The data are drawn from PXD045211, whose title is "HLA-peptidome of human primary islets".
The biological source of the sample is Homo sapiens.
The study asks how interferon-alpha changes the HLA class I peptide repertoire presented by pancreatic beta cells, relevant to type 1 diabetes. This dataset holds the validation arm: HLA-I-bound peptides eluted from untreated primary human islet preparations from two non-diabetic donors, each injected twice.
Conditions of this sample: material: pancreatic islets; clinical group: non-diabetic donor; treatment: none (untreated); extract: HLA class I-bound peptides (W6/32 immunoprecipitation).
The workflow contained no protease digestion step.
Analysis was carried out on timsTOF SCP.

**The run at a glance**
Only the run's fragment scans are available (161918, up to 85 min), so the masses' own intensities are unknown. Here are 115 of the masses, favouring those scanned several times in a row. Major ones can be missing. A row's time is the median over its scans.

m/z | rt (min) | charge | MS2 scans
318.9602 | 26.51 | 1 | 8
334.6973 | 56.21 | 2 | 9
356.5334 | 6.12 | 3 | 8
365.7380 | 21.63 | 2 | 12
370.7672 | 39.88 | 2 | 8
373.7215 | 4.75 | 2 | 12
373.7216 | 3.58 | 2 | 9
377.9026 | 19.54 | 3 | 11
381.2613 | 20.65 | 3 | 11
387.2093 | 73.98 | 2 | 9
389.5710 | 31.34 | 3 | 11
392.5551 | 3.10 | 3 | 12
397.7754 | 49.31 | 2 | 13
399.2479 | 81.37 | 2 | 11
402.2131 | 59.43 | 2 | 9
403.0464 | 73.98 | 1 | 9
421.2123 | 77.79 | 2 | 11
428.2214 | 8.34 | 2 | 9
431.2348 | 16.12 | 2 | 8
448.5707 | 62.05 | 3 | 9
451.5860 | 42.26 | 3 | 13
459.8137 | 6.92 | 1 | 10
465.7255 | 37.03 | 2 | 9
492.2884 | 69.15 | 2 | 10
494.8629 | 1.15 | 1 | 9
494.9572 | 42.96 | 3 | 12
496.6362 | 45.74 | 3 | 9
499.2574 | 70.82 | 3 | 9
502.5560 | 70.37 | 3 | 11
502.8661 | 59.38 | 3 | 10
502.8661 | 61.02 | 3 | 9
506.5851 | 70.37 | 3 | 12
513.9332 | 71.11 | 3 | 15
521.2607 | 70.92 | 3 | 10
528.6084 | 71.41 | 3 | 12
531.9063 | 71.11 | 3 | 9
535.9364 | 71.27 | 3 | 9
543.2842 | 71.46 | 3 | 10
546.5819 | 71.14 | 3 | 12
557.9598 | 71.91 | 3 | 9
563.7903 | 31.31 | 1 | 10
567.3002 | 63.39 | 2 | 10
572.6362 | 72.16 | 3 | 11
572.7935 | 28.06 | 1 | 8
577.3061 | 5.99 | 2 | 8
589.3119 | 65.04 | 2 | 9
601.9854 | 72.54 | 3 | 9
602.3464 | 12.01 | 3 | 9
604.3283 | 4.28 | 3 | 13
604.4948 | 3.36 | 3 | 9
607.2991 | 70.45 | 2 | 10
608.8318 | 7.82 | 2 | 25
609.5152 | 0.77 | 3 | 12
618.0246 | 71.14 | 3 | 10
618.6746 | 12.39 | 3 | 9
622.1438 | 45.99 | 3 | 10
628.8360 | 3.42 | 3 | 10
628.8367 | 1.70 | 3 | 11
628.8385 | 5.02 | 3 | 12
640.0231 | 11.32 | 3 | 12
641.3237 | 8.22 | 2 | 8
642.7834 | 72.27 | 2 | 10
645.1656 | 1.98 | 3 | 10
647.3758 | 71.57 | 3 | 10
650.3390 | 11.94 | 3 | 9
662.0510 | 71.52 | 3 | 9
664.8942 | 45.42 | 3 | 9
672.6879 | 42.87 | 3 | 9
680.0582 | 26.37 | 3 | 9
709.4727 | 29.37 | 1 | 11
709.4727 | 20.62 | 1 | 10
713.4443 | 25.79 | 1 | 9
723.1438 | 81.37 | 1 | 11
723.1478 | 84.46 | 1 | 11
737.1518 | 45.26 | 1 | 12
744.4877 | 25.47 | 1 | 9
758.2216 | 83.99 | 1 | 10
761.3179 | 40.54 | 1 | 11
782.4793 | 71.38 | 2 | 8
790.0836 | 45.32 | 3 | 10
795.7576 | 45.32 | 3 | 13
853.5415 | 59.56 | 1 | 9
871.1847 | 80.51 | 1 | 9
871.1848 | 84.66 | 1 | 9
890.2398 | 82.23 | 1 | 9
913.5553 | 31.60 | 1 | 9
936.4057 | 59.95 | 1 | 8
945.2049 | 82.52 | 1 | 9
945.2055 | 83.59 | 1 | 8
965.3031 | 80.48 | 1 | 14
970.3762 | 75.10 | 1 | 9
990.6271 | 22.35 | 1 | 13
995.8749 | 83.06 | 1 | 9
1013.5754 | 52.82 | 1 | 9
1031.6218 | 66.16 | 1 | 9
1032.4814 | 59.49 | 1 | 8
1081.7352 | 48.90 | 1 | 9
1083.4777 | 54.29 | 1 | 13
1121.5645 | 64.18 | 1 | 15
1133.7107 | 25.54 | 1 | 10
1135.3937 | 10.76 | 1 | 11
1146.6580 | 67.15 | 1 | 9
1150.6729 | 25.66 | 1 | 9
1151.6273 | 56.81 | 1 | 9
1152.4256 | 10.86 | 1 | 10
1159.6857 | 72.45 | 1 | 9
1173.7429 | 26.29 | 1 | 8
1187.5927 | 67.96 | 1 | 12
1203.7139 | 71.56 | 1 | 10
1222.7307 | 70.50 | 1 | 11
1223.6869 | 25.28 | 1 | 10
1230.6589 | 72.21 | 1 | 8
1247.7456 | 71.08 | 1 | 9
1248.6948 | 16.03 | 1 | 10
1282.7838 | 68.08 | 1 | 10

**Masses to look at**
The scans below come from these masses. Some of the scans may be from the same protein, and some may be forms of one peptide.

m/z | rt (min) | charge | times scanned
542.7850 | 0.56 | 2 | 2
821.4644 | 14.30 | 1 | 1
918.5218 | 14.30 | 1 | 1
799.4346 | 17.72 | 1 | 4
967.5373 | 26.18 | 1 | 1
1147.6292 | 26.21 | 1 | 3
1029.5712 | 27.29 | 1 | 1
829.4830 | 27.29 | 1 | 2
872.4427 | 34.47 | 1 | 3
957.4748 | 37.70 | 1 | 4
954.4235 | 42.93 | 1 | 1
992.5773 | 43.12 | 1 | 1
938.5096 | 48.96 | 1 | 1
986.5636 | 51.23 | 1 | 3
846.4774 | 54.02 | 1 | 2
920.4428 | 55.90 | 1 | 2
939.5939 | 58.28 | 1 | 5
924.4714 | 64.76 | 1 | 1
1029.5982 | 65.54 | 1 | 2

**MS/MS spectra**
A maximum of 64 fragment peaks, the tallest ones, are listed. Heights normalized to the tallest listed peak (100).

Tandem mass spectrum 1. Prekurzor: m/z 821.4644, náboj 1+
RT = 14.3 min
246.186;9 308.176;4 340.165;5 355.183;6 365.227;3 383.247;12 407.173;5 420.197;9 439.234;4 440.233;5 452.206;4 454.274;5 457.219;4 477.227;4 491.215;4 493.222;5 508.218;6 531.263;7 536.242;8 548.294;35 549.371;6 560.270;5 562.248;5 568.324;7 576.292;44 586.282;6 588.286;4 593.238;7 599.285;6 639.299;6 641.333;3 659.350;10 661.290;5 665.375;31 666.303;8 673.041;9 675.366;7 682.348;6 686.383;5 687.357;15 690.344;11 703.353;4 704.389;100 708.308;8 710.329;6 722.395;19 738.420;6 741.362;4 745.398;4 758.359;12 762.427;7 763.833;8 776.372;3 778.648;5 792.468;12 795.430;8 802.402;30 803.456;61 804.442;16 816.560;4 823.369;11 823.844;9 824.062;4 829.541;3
Candidates, best first:
1. VGPNAHKV - 99%
Protein: Splicing factor 3B subunit 2 (SF3B2, Q13435)
Fragment annotation: y2 (246.19), y3 (383.25), y4 (454.27), y5 (568.32), y6 (665.38), y7 (722.40), b5 (439.23), b6 (576.29), b7 (704.39), y3-H2O (365.23), b7-H2O (686.38), b7-NH3 (687.36), a6 (548.29), prec-H2O (803.46), prec-NH3 (804.44), int(GPNA) (340.17), int(PNAH) (420.20)

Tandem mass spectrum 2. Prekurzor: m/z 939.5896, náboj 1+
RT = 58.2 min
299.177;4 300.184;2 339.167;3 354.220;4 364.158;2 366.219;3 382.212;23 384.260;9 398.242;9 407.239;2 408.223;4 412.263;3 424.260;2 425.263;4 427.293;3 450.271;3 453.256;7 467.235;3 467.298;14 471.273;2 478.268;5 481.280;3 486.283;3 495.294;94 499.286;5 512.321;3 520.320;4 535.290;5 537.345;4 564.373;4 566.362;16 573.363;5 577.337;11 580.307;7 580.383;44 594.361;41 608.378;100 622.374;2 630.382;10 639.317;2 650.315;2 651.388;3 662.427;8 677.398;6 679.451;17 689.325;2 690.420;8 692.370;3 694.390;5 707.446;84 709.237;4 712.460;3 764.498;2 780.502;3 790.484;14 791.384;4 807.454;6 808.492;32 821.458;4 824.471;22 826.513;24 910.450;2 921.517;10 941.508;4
Candidates, best first:
1. IPVGQIVTI - 95%
Protein: E3 ubiquitin-protein ligase listerin (LTN1, O94822)
Fragment annotation: y5 (573.36), y6 (630.38), y8 (826.51), b5 (495.29), b6 (608.38), b7 (707.45), b8 (808.49), y4-H2O (427.29), b5-NH3 (478.27), b7-NH3 (690.42), b8-H2O (790.48), a5 (467.30), a6 (580.38), a7 (679.45), a8 (780.50), int(GQI) (299.18), int(PVGQ) (382.21), int(VGQI) (398.24), int(PVGQIV) (594.36)

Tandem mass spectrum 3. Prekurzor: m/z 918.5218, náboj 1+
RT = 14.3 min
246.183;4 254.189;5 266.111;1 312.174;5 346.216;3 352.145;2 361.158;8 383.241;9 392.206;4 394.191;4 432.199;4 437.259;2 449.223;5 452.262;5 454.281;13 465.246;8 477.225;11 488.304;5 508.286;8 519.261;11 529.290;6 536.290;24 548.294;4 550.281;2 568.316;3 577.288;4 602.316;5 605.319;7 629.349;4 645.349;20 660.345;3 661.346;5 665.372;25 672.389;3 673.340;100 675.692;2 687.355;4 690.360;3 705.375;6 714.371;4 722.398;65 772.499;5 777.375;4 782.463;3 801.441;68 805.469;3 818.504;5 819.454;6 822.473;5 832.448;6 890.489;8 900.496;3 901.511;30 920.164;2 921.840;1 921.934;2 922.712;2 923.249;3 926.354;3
Compared with scan 1, the neutral mass is about 97.06 Da heavier. Recurring here: scan 1's y2, y3, y4, y5, y6 and y7. Moved by the same mass: that scan's b5 to 536.29 (b6 here), b6 to 673.34 (b7 here), b7 to 801.44 (b8 here).
Candidates, best first:
1. PVGPNAHKV - 99%
Protein: Splicing factor 3B subunit 2 (SF3B2, Q13435)
Fragment annotation: y2 (246.18), y3 (383.24), y4 (454.28), y5 (568.32), y6 (665.37), y7 (722.40), b5 (465.25), b6 (536.29), b7 (673.34), b8 (801.44), y4-NH3 (437.26), y7-NH3 (705.38), b6-NH3 (519.26), a6 (508.29), a7 (645.35), prec-H2O (900.50), prec-NH3 (901.51), int(PNAHK) (548.29)

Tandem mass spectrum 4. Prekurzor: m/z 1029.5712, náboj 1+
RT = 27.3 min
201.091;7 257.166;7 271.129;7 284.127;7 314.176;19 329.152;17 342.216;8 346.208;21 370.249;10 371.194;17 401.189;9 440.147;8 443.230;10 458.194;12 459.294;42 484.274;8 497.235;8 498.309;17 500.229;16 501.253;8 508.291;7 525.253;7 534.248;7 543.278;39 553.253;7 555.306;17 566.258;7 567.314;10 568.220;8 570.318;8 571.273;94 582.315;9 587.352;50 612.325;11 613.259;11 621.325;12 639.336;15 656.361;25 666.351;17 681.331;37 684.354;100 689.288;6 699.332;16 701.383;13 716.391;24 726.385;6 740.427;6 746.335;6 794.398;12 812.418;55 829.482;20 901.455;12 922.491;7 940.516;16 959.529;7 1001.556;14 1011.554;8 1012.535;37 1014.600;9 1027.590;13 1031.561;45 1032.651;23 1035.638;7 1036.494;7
Candidates, best first:
1. AELEGALQKA - 99%
Protein: Keratin, type II cuticular Hb3 (KRT83, P78385) (or a close relative), a common contaminant
Fragment annotation: y3 (346.21), y4 (459.29), y6 (587.35), y7 (716.39), y8 (829.48), b2 (201.09), b3 (314.18), b5 (500.23), b6 (571.27), b7 (684.35), b8 (812.42), b9 (940.52), y6-NH3 (570.32), b6-H2O (553.25), b7-H2O (666.35), b8-H2O (794.40), b9-H2O (922.49), a6 (543.28), a7 (656.36), prec-H2O (1011.55), prec-NH3 (1012.54), int(QK) (257.17), int(LQK) (370.25), int(LEGA) (371.19)

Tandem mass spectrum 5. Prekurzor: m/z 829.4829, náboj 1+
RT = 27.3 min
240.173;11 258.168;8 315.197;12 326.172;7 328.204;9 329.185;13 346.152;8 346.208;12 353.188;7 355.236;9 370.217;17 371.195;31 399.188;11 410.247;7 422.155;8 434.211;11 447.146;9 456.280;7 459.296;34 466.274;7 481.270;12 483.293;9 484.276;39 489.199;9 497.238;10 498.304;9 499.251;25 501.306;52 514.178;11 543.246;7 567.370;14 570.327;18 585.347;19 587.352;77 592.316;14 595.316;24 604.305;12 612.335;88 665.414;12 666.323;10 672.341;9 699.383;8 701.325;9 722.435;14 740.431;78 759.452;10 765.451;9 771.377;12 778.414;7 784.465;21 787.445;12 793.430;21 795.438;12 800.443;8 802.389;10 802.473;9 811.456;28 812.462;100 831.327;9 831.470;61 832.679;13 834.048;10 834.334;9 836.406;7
Compared with scan 4, the neutral mass is about 200.09 Da lighter. Shared peaks include scan 4's y3, y4 and y6. Moved by the same mass: scan 4's b6 to 371.20 (b4 here), b7 to 484.28 (b5 here), b8 to 612.34 (b6 here), b9 to 740.43 (b7 here).
Candidates, best first:
1. LEGALQKA - 55%
2. ELQLQKA - 40%
Another sequence also explains some of the peaks.
Protein: Keratin, type II cuticular Hb3 (KRT83, P78385) (or a close relative), a common contaminant, if the peptide is right
Fragment annotation, taking the likeliest candidate: y3 (346.21), y4 (459.30), y6 (587.35), b4 (371.20), b5 (484.28), b6 (612.34), b7 (740.43), y3-H2O (328.20), y6-NH3 (570.33), b4-H2O (353.19), b5-H2O (466.27), b6-NH3 (595.32), a5 (456.28), prec-H2O (811.46), prec-NH3 (812.46)

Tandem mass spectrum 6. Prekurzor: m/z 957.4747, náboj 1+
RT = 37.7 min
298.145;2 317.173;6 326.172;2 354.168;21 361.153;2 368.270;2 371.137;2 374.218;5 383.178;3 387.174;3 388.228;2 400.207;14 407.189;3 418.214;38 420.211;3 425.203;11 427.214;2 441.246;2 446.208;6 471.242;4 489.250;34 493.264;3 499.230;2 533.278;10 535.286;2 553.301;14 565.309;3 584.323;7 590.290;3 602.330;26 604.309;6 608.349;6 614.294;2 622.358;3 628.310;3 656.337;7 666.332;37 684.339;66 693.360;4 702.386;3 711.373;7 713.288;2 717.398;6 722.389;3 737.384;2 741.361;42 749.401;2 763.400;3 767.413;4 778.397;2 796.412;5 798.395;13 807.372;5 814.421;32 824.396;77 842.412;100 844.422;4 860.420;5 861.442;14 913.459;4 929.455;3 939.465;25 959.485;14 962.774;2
Candidates, best first:
1. [Gln->pyro-Glu]-QEIAKMGTP - 99%
Protein: Splicing factor 3B subunit 2 (SF3B2, Q13435)
Fragment annotation: y5 (533.28), y6 (604.31), y7 (717.40), b3 (354.17), b4 (425.20), b5 (553.30), b6 (684.34), b7 (741.36), b8 (842.41), y4-H2O (387.17), b4-H2O (407.19), b5-H2O (535.29), b6-H2O (666.33), b8-H2O (824.40), a3 (326.17), a6 (656.34), a8 (814.42), prec-H2O (939.47), int(KMGT) (418.21)

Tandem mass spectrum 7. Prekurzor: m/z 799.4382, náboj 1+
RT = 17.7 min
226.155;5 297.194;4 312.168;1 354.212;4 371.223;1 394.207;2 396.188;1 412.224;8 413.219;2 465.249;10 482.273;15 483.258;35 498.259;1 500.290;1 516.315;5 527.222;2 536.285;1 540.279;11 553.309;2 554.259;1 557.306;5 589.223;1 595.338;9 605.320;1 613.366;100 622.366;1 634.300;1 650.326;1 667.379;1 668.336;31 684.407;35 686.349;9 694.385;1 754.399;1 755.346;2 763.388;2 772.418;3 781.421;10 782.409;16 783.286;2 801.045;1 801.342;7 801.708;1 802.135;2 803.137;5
Candidates, best first:
1. DAPKAGQL - 99%
Protein: SWI/SNF-related matrix-associated actin-dependent regulator of chromatin subfamily A member 4 (SMARCA4, P51532)
Fragment annotation: y5 (516.32), y6 (613.37), y7 (684.41), b4 (412.22), b5 (483.26), b6 (540.28), b7 (668.34), y7-NH3 (667.38), b4-H2O (394.21), b5-H2O (465.25), b7-H2O (650.33), prec-H2O (781.42), prec-NH3 (782.41), int(PK) (226.16), int(APK) (297.19), int(PKAG) (354.21), int(PKAGQ) (482.27)

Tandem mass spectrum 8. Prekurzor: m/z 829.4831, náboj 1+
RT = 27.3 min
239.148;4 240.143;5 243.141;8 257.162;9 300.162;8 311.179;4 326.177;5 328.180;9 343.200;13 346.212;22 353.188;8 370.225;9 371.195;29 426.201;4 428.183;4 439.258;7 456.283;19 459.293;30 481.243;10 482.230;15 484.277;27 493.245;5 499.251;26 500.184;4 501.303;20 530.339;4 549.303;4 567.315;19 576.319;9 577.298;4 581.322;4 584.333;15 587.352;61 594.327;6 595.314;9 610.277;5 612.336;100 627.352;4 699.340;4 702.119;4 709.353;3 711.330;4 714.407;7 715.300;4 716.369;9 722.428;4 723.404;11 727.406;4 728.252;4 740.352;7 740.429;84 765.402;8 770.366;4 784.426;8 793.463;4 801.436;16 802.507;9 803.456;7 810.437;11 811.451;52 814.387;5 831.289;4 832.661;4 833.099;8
Compared with scan 4, this peptide measures about 200.09 Da lighter. The peaks in common include that scan's y3, y4 and y6. Shifted by that mass: scan 4's b6 to 371.20 (b4 here), b7 to 484.28 (b5 here), b8 to 612.34 (b6 here), b9 to 740.43 (b7 here).
Candidates, best first:
1. LEGALQKA - 99%
Protein: Keratin, type II cuticular Hb3 (KRT83, P78385) (or a close relative), a common contaminant
Fragment annotation: y3 (346.21), y4 (459.29), y5 (530.34), y6 (587.35), b2 (243.14), b3 (300.16), b4 (371.20), b5 (484.28), b6 (612.34), b7 (740.43), b4-H2O (353.19), b6-H2O (594.33), b6-NH3 (595.31), b7-H2O (722.43), b7-NH3 (723.40), a4 (343.20), a5 (456.28), a6 (584.33), prec-H2O (811.45), int(QK) (257.16)

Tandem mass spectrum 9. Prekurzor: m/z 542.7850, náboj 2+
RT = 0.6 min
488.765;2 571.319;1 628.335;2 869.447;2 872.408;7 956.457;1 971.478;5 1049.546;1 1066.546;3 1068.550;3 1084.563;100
Candidates, best first:
1. IVDEGHRMK - 85%
2. LVDEGAPGKQA - 5%
Another sequence also explains some of the peaks.
Protein: SWI/SNF-related matrix-associated actin-dependent regulator of chromatin subfamily A member 4 (SMARCA4, P51532) (or a close relative)
Fragment annotation, taking the likeliest candidate: y4 (571.32), y5 (628.34), y7 (872.41), y8 (971.48), prec (1084.56)

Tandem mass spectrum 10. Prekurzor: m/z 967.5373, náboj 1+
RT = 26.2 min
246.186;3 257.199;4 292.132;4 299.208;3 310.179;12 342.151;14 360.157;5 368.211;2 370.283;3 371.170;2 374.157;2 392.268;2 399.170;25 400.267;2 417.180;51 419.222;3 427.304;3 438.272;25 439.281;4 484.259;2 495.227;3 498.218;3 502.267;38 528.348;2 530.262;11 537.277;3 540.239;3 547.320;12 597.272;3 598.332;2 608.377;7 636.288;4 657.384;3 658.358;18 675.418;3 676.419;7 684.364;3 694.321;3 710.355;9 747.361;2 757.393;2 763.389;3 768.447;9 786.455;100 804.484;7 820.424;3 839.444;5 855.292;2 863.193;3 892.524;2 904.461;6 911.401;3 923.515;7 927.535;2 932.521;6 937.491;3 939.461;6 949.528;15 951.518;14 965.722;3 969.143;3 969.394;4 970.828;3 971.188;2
Candidates, best first:
1. [Gln->pyro-Glu]-QFTGIKKY - 99%
Protein: ATP synthase F(0) complex subunit k, mitochondrial (ATP5MK, Q96IX5)
Fragment annotation: y2 (310.18), y3 (438.27), y5 (608.38), b3 (360.16), b4 (417.18), b5 (530.26), b6 (658.36), b7 (786.46), b4-H2O (399.17), b7-H2O (768.45), a5 (502.27), prec-H2O (949.53), int(KK) (257.20), int(GIK) (299.21), int(IKK) (370.28), int(GIKK) (427.30), y3 iso1 (439.28)

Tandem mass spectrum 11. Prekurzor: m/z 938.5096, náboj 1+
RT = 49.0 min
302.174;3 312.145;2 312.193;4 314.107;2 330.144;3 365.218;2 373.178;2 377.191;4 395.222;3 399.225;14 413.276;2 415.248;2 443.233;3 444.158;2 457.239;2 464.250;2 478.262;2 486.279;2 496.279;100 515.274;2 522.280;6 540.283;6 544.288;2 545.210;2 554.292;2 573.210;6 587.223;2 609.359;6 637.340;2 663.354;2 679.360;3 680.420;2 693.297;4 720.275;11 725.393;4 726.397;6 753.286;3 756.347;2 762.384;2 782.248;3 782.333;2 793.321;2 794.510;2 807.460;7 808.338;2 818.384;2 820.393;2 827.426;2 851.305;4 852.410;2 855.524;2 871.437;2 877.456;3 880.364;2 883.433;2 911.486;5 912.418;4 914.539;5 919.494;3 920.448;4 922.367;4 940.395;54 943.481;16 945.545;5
Candidates, best first:
1. MPTLPPPSV - 95%
Protein: SWI/SNF-related matrix-associated actin-dependent regulator of chromatin subfamily A member 4 (SMARCA4, P51532)
Fragment annotation: y3 (302.17), y4 (399.23), y5 (496.28), y6 (609.36), y8 (807.46), b3 (330.14), b4 (443.23), b5 (540.28), b6 (637.34), y5-H2O (478.26), b5-H2O (522.28), int(PTL) (312.19)

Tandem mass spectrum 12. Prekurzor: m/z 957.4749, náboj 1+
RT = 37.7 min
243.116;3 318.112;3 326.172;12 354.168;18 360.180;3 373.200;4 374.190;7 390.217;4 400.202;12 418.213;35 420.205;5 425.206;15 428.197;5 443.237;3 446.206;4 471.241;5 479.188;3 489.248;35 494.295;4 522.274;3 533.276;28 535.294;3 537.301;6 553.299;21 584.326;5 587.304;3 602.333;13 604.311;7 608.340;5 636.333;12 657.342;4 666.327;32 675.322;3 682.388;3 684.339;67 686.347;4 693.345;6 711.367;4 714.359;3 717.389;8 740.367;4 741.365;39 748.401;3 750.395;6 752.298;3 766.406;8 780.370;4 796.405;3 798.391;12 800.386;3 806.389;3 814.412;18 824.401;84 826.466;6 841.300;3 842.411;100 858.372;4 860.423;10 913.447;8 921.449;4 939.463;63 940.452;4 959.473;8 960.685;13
Same precursor as scan 6 and at about the same time. Shared peaks include scan 6's b4, b5, b6, b7, b8, y5, y6 and y7.
Candidates, best first:
1. [Gln->pyro-Glu]-QEIAKMGTP - 99%
Protein: Splicing factor 3B subunit 2 (SF3B2, Q13435)
Fragment annotation: y5 (533.28), y6 (604.31), y7 (717.39), b3 (354.17), b4 (425.21), b5 (553.30), b6 (684.34), b7 (741.37), b8 (842.41), b5-H2O (535.29), b6-H2O (666.33), b8-H2O (824.40), a3 (326.17), a8 (814.41), prec-H2O (939.46), prec-NH3 (940.45), int(KMGT) (418.21)

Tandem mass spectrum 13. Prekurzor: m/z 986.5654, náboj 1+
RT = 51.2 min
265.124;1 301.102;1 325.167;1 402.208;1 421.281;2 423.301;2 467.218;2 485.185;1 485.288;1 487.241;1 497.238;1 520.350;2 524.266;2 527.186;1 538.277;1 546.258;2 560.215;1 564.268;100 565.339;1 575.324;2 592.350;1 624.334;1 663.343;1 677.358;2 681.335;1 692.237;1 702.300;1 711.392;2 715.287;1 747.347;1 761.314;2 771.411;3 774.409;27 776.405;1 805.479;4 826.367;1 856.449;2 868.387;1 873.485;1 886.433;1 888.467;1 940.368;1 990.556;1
Candidates, best first:
1. LVPLPPSTY - 99%
Protein: Alpha-2-HS-glycoprotein (AHSG, P02765)
Fragment annotation: y4 (467.22), y5 (564.27), y6 (677.36), y7 (774.41), y8 (873.49), b4 (423.30), b5 (520.35), b8 (805.48), y2-H2O (265.12), y5-H2O (546.26)

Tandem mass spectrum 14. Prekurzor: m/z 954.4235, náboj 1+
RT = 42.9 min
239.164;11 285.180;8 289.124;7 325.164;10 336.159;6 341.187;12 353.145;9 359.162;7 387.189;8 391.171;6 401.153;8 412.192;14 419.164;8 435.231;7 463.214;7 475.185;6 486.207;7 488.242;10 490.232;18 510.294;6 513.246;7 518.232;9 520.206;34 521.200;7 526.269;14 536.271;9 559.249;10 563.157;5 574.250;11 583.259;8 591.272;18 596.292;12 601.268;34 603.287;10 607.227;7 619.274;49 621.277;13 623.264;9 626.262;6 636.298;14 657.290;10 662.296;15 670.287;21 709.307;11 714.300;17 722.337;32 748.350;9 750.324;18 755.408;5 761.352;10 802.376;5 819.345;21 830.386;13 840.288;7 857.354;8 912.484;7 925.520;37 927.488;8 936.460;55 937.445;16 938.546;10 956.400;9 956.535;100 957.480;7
Candidates, best first:
1. TMGETVMSV - 99%
Protein: tRNA selenocysteine 1-associated protein 1 (TRNAU1AP, Q9NX07)
Fragment annotation: y3 (336.16), y4 (435.23), y5 (536.27), y7 (722.34), b4 (419.16), b5 (520.21), b6 (619.27), b7 (750.32), b4-H2O (401.15), b6-H2O (601.27), b8-H2O (819.35), a6 (591.27), int(GETV) (387.19), b5 iso1 (521.20)

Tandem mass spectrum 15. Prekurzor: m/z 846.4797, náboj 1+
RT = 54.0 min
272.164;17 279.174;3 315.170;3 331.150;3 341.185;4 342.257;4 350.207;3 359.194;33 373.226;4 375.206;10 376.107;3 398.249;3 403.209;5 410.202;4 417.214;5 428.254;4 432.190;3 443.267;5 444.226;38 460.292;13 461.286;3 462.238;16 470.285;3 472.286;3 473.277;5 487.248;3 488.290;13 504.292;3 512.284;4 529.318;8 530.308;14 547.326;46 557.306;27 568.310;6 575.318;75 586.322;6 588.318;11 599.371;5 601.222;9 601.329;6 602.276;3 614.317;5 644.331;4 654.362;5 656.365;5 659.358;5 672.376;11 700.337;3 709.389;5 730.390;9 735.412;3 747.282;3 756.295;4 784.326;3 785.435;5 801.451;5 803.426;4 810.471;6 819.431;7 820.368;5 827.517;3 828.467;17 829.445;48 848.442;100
Candidates, best first:
1. FLGGLSPGV - 99%
Protein: General transcription factor IIH subunit 4 (GTF2H4, Q92759)
Fragment annotation: y3 (272.16), y4 (359.19), y5 (472.29), y7 (586.32), b4 (375.21), b5 (488.29), b6 (575.32), b7 (672.38), y4-H2O (341.19), y7-H2O (568.31), b5-H2O (470.29), b6-H2O (557.31), b7-H2O (654.36), a5 (460.29), a6 (547.33), prec-H2O (828.47), prec-NH3 (829.45), int(GGLS) (315.17)

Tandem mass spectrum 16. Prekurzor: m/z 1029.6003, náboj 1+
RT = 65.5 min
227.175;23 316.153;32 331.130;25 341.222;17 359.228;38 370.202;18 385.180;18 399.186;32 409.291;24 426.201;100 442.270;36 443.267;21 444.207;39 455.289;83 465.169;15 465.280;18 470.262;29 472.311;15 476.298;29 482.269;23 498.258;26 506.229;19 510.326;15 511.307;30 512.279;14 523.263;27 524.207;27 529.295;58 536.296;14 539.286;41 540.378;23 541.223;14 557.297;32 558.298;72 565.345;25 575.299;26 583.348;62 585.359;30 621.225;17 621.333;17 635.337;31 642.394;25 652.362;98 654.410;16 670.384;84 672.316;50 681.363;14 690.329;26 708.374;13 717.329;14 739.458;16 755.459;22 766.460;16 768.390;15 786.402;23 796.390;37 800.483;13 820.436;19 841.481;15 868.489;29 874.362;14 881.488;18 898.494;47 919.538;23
Candidates, best first:
1. ILLDQSLDL - 99%
Protein: Nucleoporin NUP188 (NUP188, Q5SRE5)
Fragment annotation: y5 (575.30), y6 (690.33), b2 (227.18), b4 (455.29), b5 (583.35), b6 (670.38), b8 (898.49), y5-H2O (557.30), y5-NH3 (558.30), y6-H2O (672.32), y7-NH3 (786.40), b5-H2O (565.35), b6-H2O (652.36), b7-NH3 (766.46), b8-NH3 (881.49), a6 (642.39), int(SLD) (316.15), int(DQS) (331.13), int(LDQS) (444.21), int(LLDQ) (470.26)

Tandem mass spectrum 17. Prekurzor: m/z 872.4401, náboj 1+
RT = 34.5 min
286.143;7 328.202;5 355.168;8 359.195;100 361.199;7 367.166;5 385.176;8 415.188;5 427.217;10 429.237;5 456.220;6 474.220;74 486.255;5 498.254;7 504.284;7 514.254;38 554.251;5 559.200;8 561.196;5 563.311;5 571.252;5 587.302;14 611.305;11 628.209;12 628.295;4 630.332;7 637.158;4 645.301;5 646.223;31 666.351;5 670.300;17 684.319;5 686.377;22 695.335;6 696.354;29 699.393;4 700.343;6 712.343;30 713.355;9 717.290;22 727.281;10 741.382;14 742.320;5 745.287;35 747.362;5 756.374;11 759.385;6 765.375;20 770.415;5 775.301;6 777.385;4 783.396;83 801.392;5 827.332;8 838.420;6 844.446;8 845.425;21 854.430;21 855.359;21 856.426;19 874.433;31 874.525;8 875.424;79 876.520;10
Candidates, best first:
1. GEVLDPTAA - 99%
Protein: RUS family member 1 (RUSF1, Q96GQ5)
Fragment annotation: y4 (359.20), y5 (474.22), y6 (587.30), y7 (686.38), b3 (286.14), b5 (514.25), b6 (611.31), b7 (712.34), b8 (783.40), y5-H2O (456.22), b8-H2O (765.38), a5 (486.26), prec-H2O (854.43), int(DPTA) (385.18), int(LDPT) (427.22), b7 iso1 (713.36)

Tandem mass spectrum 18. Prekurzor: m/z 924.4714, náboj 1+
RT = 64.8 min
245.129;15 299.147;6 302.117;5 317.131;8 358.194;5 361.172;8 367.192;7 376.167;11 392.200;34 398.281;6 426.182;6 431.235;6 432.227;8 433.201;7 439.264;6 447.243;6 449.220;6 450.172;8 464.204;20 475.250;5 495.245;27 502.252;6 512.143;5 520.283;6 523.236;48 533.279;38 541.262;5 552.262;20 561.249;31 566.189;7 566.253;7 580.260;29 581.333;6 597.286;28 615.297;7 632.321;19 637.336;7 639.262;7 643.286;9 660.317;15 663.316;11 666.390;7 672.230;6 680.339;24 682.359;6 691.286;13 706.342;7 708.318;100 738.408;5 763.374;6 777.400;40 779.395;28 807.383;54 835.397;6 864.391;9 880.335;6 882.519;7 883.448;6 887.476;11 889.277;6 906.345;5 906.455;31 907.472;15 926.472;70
Candidates, best first:
1. FPFMGQVV - 99%
Protein: Histone-lysine N-methyltransferase 2C (KMT2C, Q8NEZ4)
Fragment annotation: y5 (533.28), y6 (680.34), y7 (777.40), b2 (245.13), b3 (392.20), b4 (523.24), b5 (580.26), b6 (708.32), b7 (807.38), y6-NH3 (663.32), b6-NH3 (691.29), a4 (495.25), a5 (552.26), a7 (779.40), prec-H2O (906.46), int(MGQ) (317.13), int(PFM) (376.17), int(FMGQ) (464.20), int(PFMGQ) (561.25), int(PFMGQV) (660.32), prec-H2O iso1 (907.47)

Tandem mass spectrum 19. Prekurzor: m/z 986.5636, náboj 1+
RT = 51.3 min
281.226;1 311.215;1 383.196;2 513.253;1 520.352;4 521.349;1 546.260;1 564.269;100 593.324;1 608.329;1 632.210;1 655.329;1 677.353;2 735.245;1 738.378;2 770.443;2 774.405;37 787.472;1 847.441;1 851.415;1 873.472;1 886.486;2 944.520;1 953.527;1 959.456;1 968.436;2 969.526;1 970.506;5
The same precursor as scan 13 and at about the same time. Recurring here: scan 13's b5, y5, y6, y7 and y8.
Candidates, best first:
1. LVPLPPSTY - 99%
Protein: Alpha-2-HS-glycoprotein (AHSG, P02765)
Fragment annotation: y5 (564.27), y6 (677.35), y7 (774.41), y8 (873.47), b5 (520.35), y5-H2O (546.26), b8-H2O (787.47), prec-NH3 (969.53), int(PPST) (383.20), int(PLPPST) (593.32), b5 iso1 (521.35)

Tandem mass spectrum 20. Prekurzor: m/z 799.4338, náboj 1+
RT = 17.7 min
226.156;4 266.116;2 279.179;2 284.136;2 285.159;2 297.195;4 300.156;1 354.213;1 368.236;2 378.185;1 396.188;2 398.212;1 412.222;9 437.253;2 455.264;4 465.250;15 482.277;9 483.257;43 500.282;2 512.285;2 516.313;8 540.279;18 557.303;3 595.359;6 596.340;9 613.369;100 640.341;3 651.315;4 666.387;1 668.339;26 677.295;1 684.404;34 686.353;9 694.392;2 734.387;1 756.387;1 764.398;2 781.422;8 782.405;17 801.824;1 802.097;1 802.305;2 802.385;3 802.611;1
The same precursor as scan 7 and at about the same time. Shared peaks include that scan's b4, b5, b6, b7, y5, y6 and y7.
Candidates, best first:
1. DAPKAGQL - 99%
Protein: SWI/SNF-related matrix-associated actin-dependent regulator of chromatin subfamily A member 4 (SMARCA4, P51532)
Fragment annotation: y5 (516.31), y6 (613.37), y7 (684.40), b4 (412.22), b5 (483.26), b6 (540.28), b7 (668.34), y6-NH3 (596.34), b5-H2O (465.25), b7-NH3 (651.32), a5 (455.26), a6 (512.29), a7 (640.34), prec-H2O (781.42), prec-NH3 (782.41), int(PK) (226.16), int(APK) (297.20), int(PKAG) (354.21), int(APKA) (368.24), int(PKAGQ) (482.28)

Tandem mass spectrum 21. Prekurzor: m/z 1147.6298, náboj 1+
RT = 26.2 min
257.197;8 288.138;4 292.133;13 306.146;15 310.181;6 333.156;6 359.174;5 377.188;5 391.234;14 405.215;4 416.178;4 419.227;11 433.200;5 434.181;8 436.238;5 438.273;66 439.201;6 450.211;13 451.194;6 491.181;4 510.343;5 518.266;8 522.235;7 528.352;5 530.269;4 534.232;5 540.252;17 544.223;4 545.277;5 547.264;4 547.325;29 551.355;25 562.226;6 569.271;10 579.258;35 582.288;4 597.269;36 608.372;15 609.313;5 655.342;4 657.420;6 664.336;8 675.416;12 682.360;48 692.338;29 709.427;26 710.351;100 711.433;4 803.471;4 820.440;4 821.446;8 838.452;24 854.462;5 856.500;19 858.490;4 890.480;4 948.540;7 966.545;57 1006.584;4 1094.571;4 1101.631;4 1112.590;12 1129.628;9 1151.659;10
Compared with scan 10, the neutral mass is about 180.09 Da heavier. The peaks in common include scan 10's y2, y3 and y5. Shifted by that mass: scan 10's b3 to 540.25 (b4 here), b4 to 597.27 (b5 here), b5 to 710.35 (b6 here), b6 to 838.45 (b7 here), b7 to 966.55 (b8 here).
Candidates, best first:
1. YQFTGIKKY - 99%
Protein: ATP synthase F(0) complex subunit k, mitochondrial (ATP5MK, Q96IX5)
Fragment annotation: y2 (310.18), y3 (438.27), y4 (551.36), y5 (608.37), y6 (709.43), y7 (856.50), b2 (292.13), b3 (439.20), b4 (540.25), b5 (597.27), b6 (710.35), b7 (838.45), b8 (966.55), b4-H2O (522.24), b5-H2O (579.26), b6-H2O (692.34), b7-H2O (820.44), b8-H2O (948.54), a5 (569.27), a6 (682.36), prec-H2O (1129.63), int(KK) (257.20), int(FTG-H2O) (288.14), int(FTG) (306.15), int(QFT-H2O) (359.17), int(QFT) (377.19), int(FTGI) (419.23)

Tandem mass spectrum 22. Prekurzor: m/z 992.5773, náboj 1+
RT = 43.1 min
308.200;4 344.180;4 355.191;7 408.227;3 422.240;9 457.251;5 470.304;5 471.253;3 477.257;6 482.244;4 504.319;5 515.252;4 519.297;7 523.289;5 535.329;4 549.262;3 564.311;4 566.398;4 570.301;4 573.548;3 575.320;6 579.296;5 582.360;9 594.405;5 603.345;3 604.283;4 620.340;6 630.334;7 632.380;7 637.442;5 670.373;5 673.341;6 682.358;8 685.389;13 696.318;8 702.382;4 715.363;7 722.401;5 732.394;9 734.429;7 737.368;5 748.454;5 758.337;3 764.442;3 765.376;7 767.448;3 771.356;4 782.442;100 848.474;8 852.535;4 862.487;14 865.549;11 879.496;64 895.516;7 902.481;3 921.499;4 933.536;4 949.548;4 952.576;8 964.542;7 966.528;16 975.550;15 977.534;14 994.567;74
Candidates, best first:
1. LPPPVQTQI - 99%
Protein: NADH dehydrogenase [ubiquinone] 1 alpha subcomplex assembly factor 2 (NDUFAF2, Q8N183)
Fragment annotation: y6 (685.39), y7 (782.44), y8 (879.50), b3 (308.20), b5 (504.32), b6 (632.38), y4-H2O (471.25), prec-NH3 (975.55), int(PPVQ) (422.24), int(PPPVQ) (519.30), int(PPVQT) (523.29), int(PPPVQT) (620.34)

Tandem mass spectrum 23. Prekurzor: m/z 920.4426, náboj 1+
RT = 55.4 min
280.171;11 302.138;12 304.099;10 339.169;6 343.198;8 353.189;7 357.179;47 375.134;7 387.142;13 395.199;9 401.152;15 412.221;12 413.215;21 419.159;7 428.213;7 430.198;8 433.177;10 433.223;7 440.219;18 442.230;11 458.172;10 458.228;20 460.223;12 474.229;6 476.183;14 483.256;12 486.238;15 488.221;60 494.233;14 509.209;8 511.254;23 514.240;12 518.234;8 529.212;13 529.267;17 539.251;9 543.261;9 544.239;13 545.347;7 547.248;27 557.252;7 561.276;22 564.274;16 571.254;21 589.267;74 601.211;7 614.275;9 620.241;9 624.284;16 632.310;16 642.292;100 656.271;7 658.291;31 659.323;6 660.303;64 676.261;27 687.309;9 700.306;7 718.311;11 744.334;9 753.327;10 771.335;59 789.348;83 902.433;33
Candidates, best first:
1. GLADMTAEL - 99%
Protein: Signal-transducing adaptor protein 2 (STAP2, Q9UGK3)
Fragment annotation: y4 (433.22), y5 (564.27), b4 (357.18), b5 (488.22), b6 (589.27), b7 (660.30), b8 (789.35), b4-H2O (339.17), b6-H2O (571.25), b7-H2O (642.29), b8-H2O (771.34), a5 (460.22), a6 (561.28), a7 (632.31), prec-H2O (902.43), int(TAE) (302.14), int(ADMT) (419.16), int(MTAE) (433.18)

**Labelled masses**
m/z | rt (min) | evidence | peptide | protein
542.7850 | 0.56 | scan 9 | IVDEGHRMK | SMARCA4 (or a close relative)
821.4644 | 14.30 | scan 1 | VGPNAHKV | SF3B2
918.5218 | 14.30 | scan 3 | PVGPNAHKV | SF3B2
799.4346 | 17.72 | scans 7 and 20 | DAPKAGQL | SMARCA4
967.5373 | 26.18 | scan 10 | [Gln->pyro-Glu]-QFTGIKKY | ATP5MK
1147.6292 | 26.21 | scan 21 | YQFTGIKKY | ATP5MK
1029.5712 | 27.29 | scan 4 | AELEGALQKA | KRT83 (or a close relative), a contaminant
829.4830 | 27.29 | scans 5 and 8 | LEGALQKA | KRT83 (or a close relative), a contaminant
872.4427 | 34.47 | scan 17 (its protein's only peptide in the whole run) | GEVLDPTAA | RUSF1 (rests on one peptide)
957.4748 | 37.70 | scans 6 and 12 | [Gln->pyro-Glu]-QEIAKMGTP | SF3B2
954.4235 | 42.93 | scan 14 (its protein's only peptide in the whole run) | TMGETVMSV | TRNAU1AP (rests on one peptide)
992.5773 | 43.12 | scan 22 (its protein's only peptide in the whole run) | LPPPVQTQI | NDUFAF2 (rests on one peptide)
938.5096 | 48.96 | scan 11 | MPTLPPPSV | SMARCA4
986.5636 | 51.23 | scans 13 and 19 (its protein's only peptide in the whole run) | LVPLPPSTY | AHSG (rests on one peptide)
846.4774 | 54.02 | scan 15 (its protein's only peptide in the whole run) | FLGGLSPGV | GTF2H4 (rests on one peptide)
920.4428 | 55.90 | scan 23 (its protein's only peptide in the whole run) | GLADMTAEL | STAP2 (rests on one peptide)
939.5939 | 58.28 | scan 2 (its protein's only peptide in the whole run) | IPVGQIVTI | LTN1 (rests on one peptide)
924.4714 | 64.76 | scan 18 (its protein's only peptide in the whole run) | FPFMGQVV | KMT2C (rests on one peptide)
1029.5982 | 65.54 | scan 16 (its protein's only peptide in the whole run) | ILLDQSLDL | NUP188 (rests on one peptide)

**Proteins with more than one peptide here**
- Scans 1, 3, 6 and 12: 3 peptides of Splicing factor 3B subunit 2 (SF3B2, Q13435). These scans cover residues 194-202 and 620-628 of its 895 residues.
- Scans 4 and 8: 2 peptides of Keratin, type II cuticular Hb3 (KRT83, P78385), a common contaminant. These scans cover residues 374-383 of its 493 residues. Each could also come from a close relative. Scan 5 may belong here too.
- Scans 7, 9, 11 and 20: 3 peptides of SWI/SNF-related matrix-associated actin-dependent regulator of chromatin subfamily A member 4 (SMARCA4, P51532). These scans cover residues 217-225, 632-639 and 879-887 of its 1647 residues. 1 of the peptides could also come from a close relative.
- Scans 10 and 21: 2 peptides of ATP synthase F(0) complex subunit k, mitochondrial (ATP5MK, Q96IX5). These scans cover residues 10-18 of its 58 residues.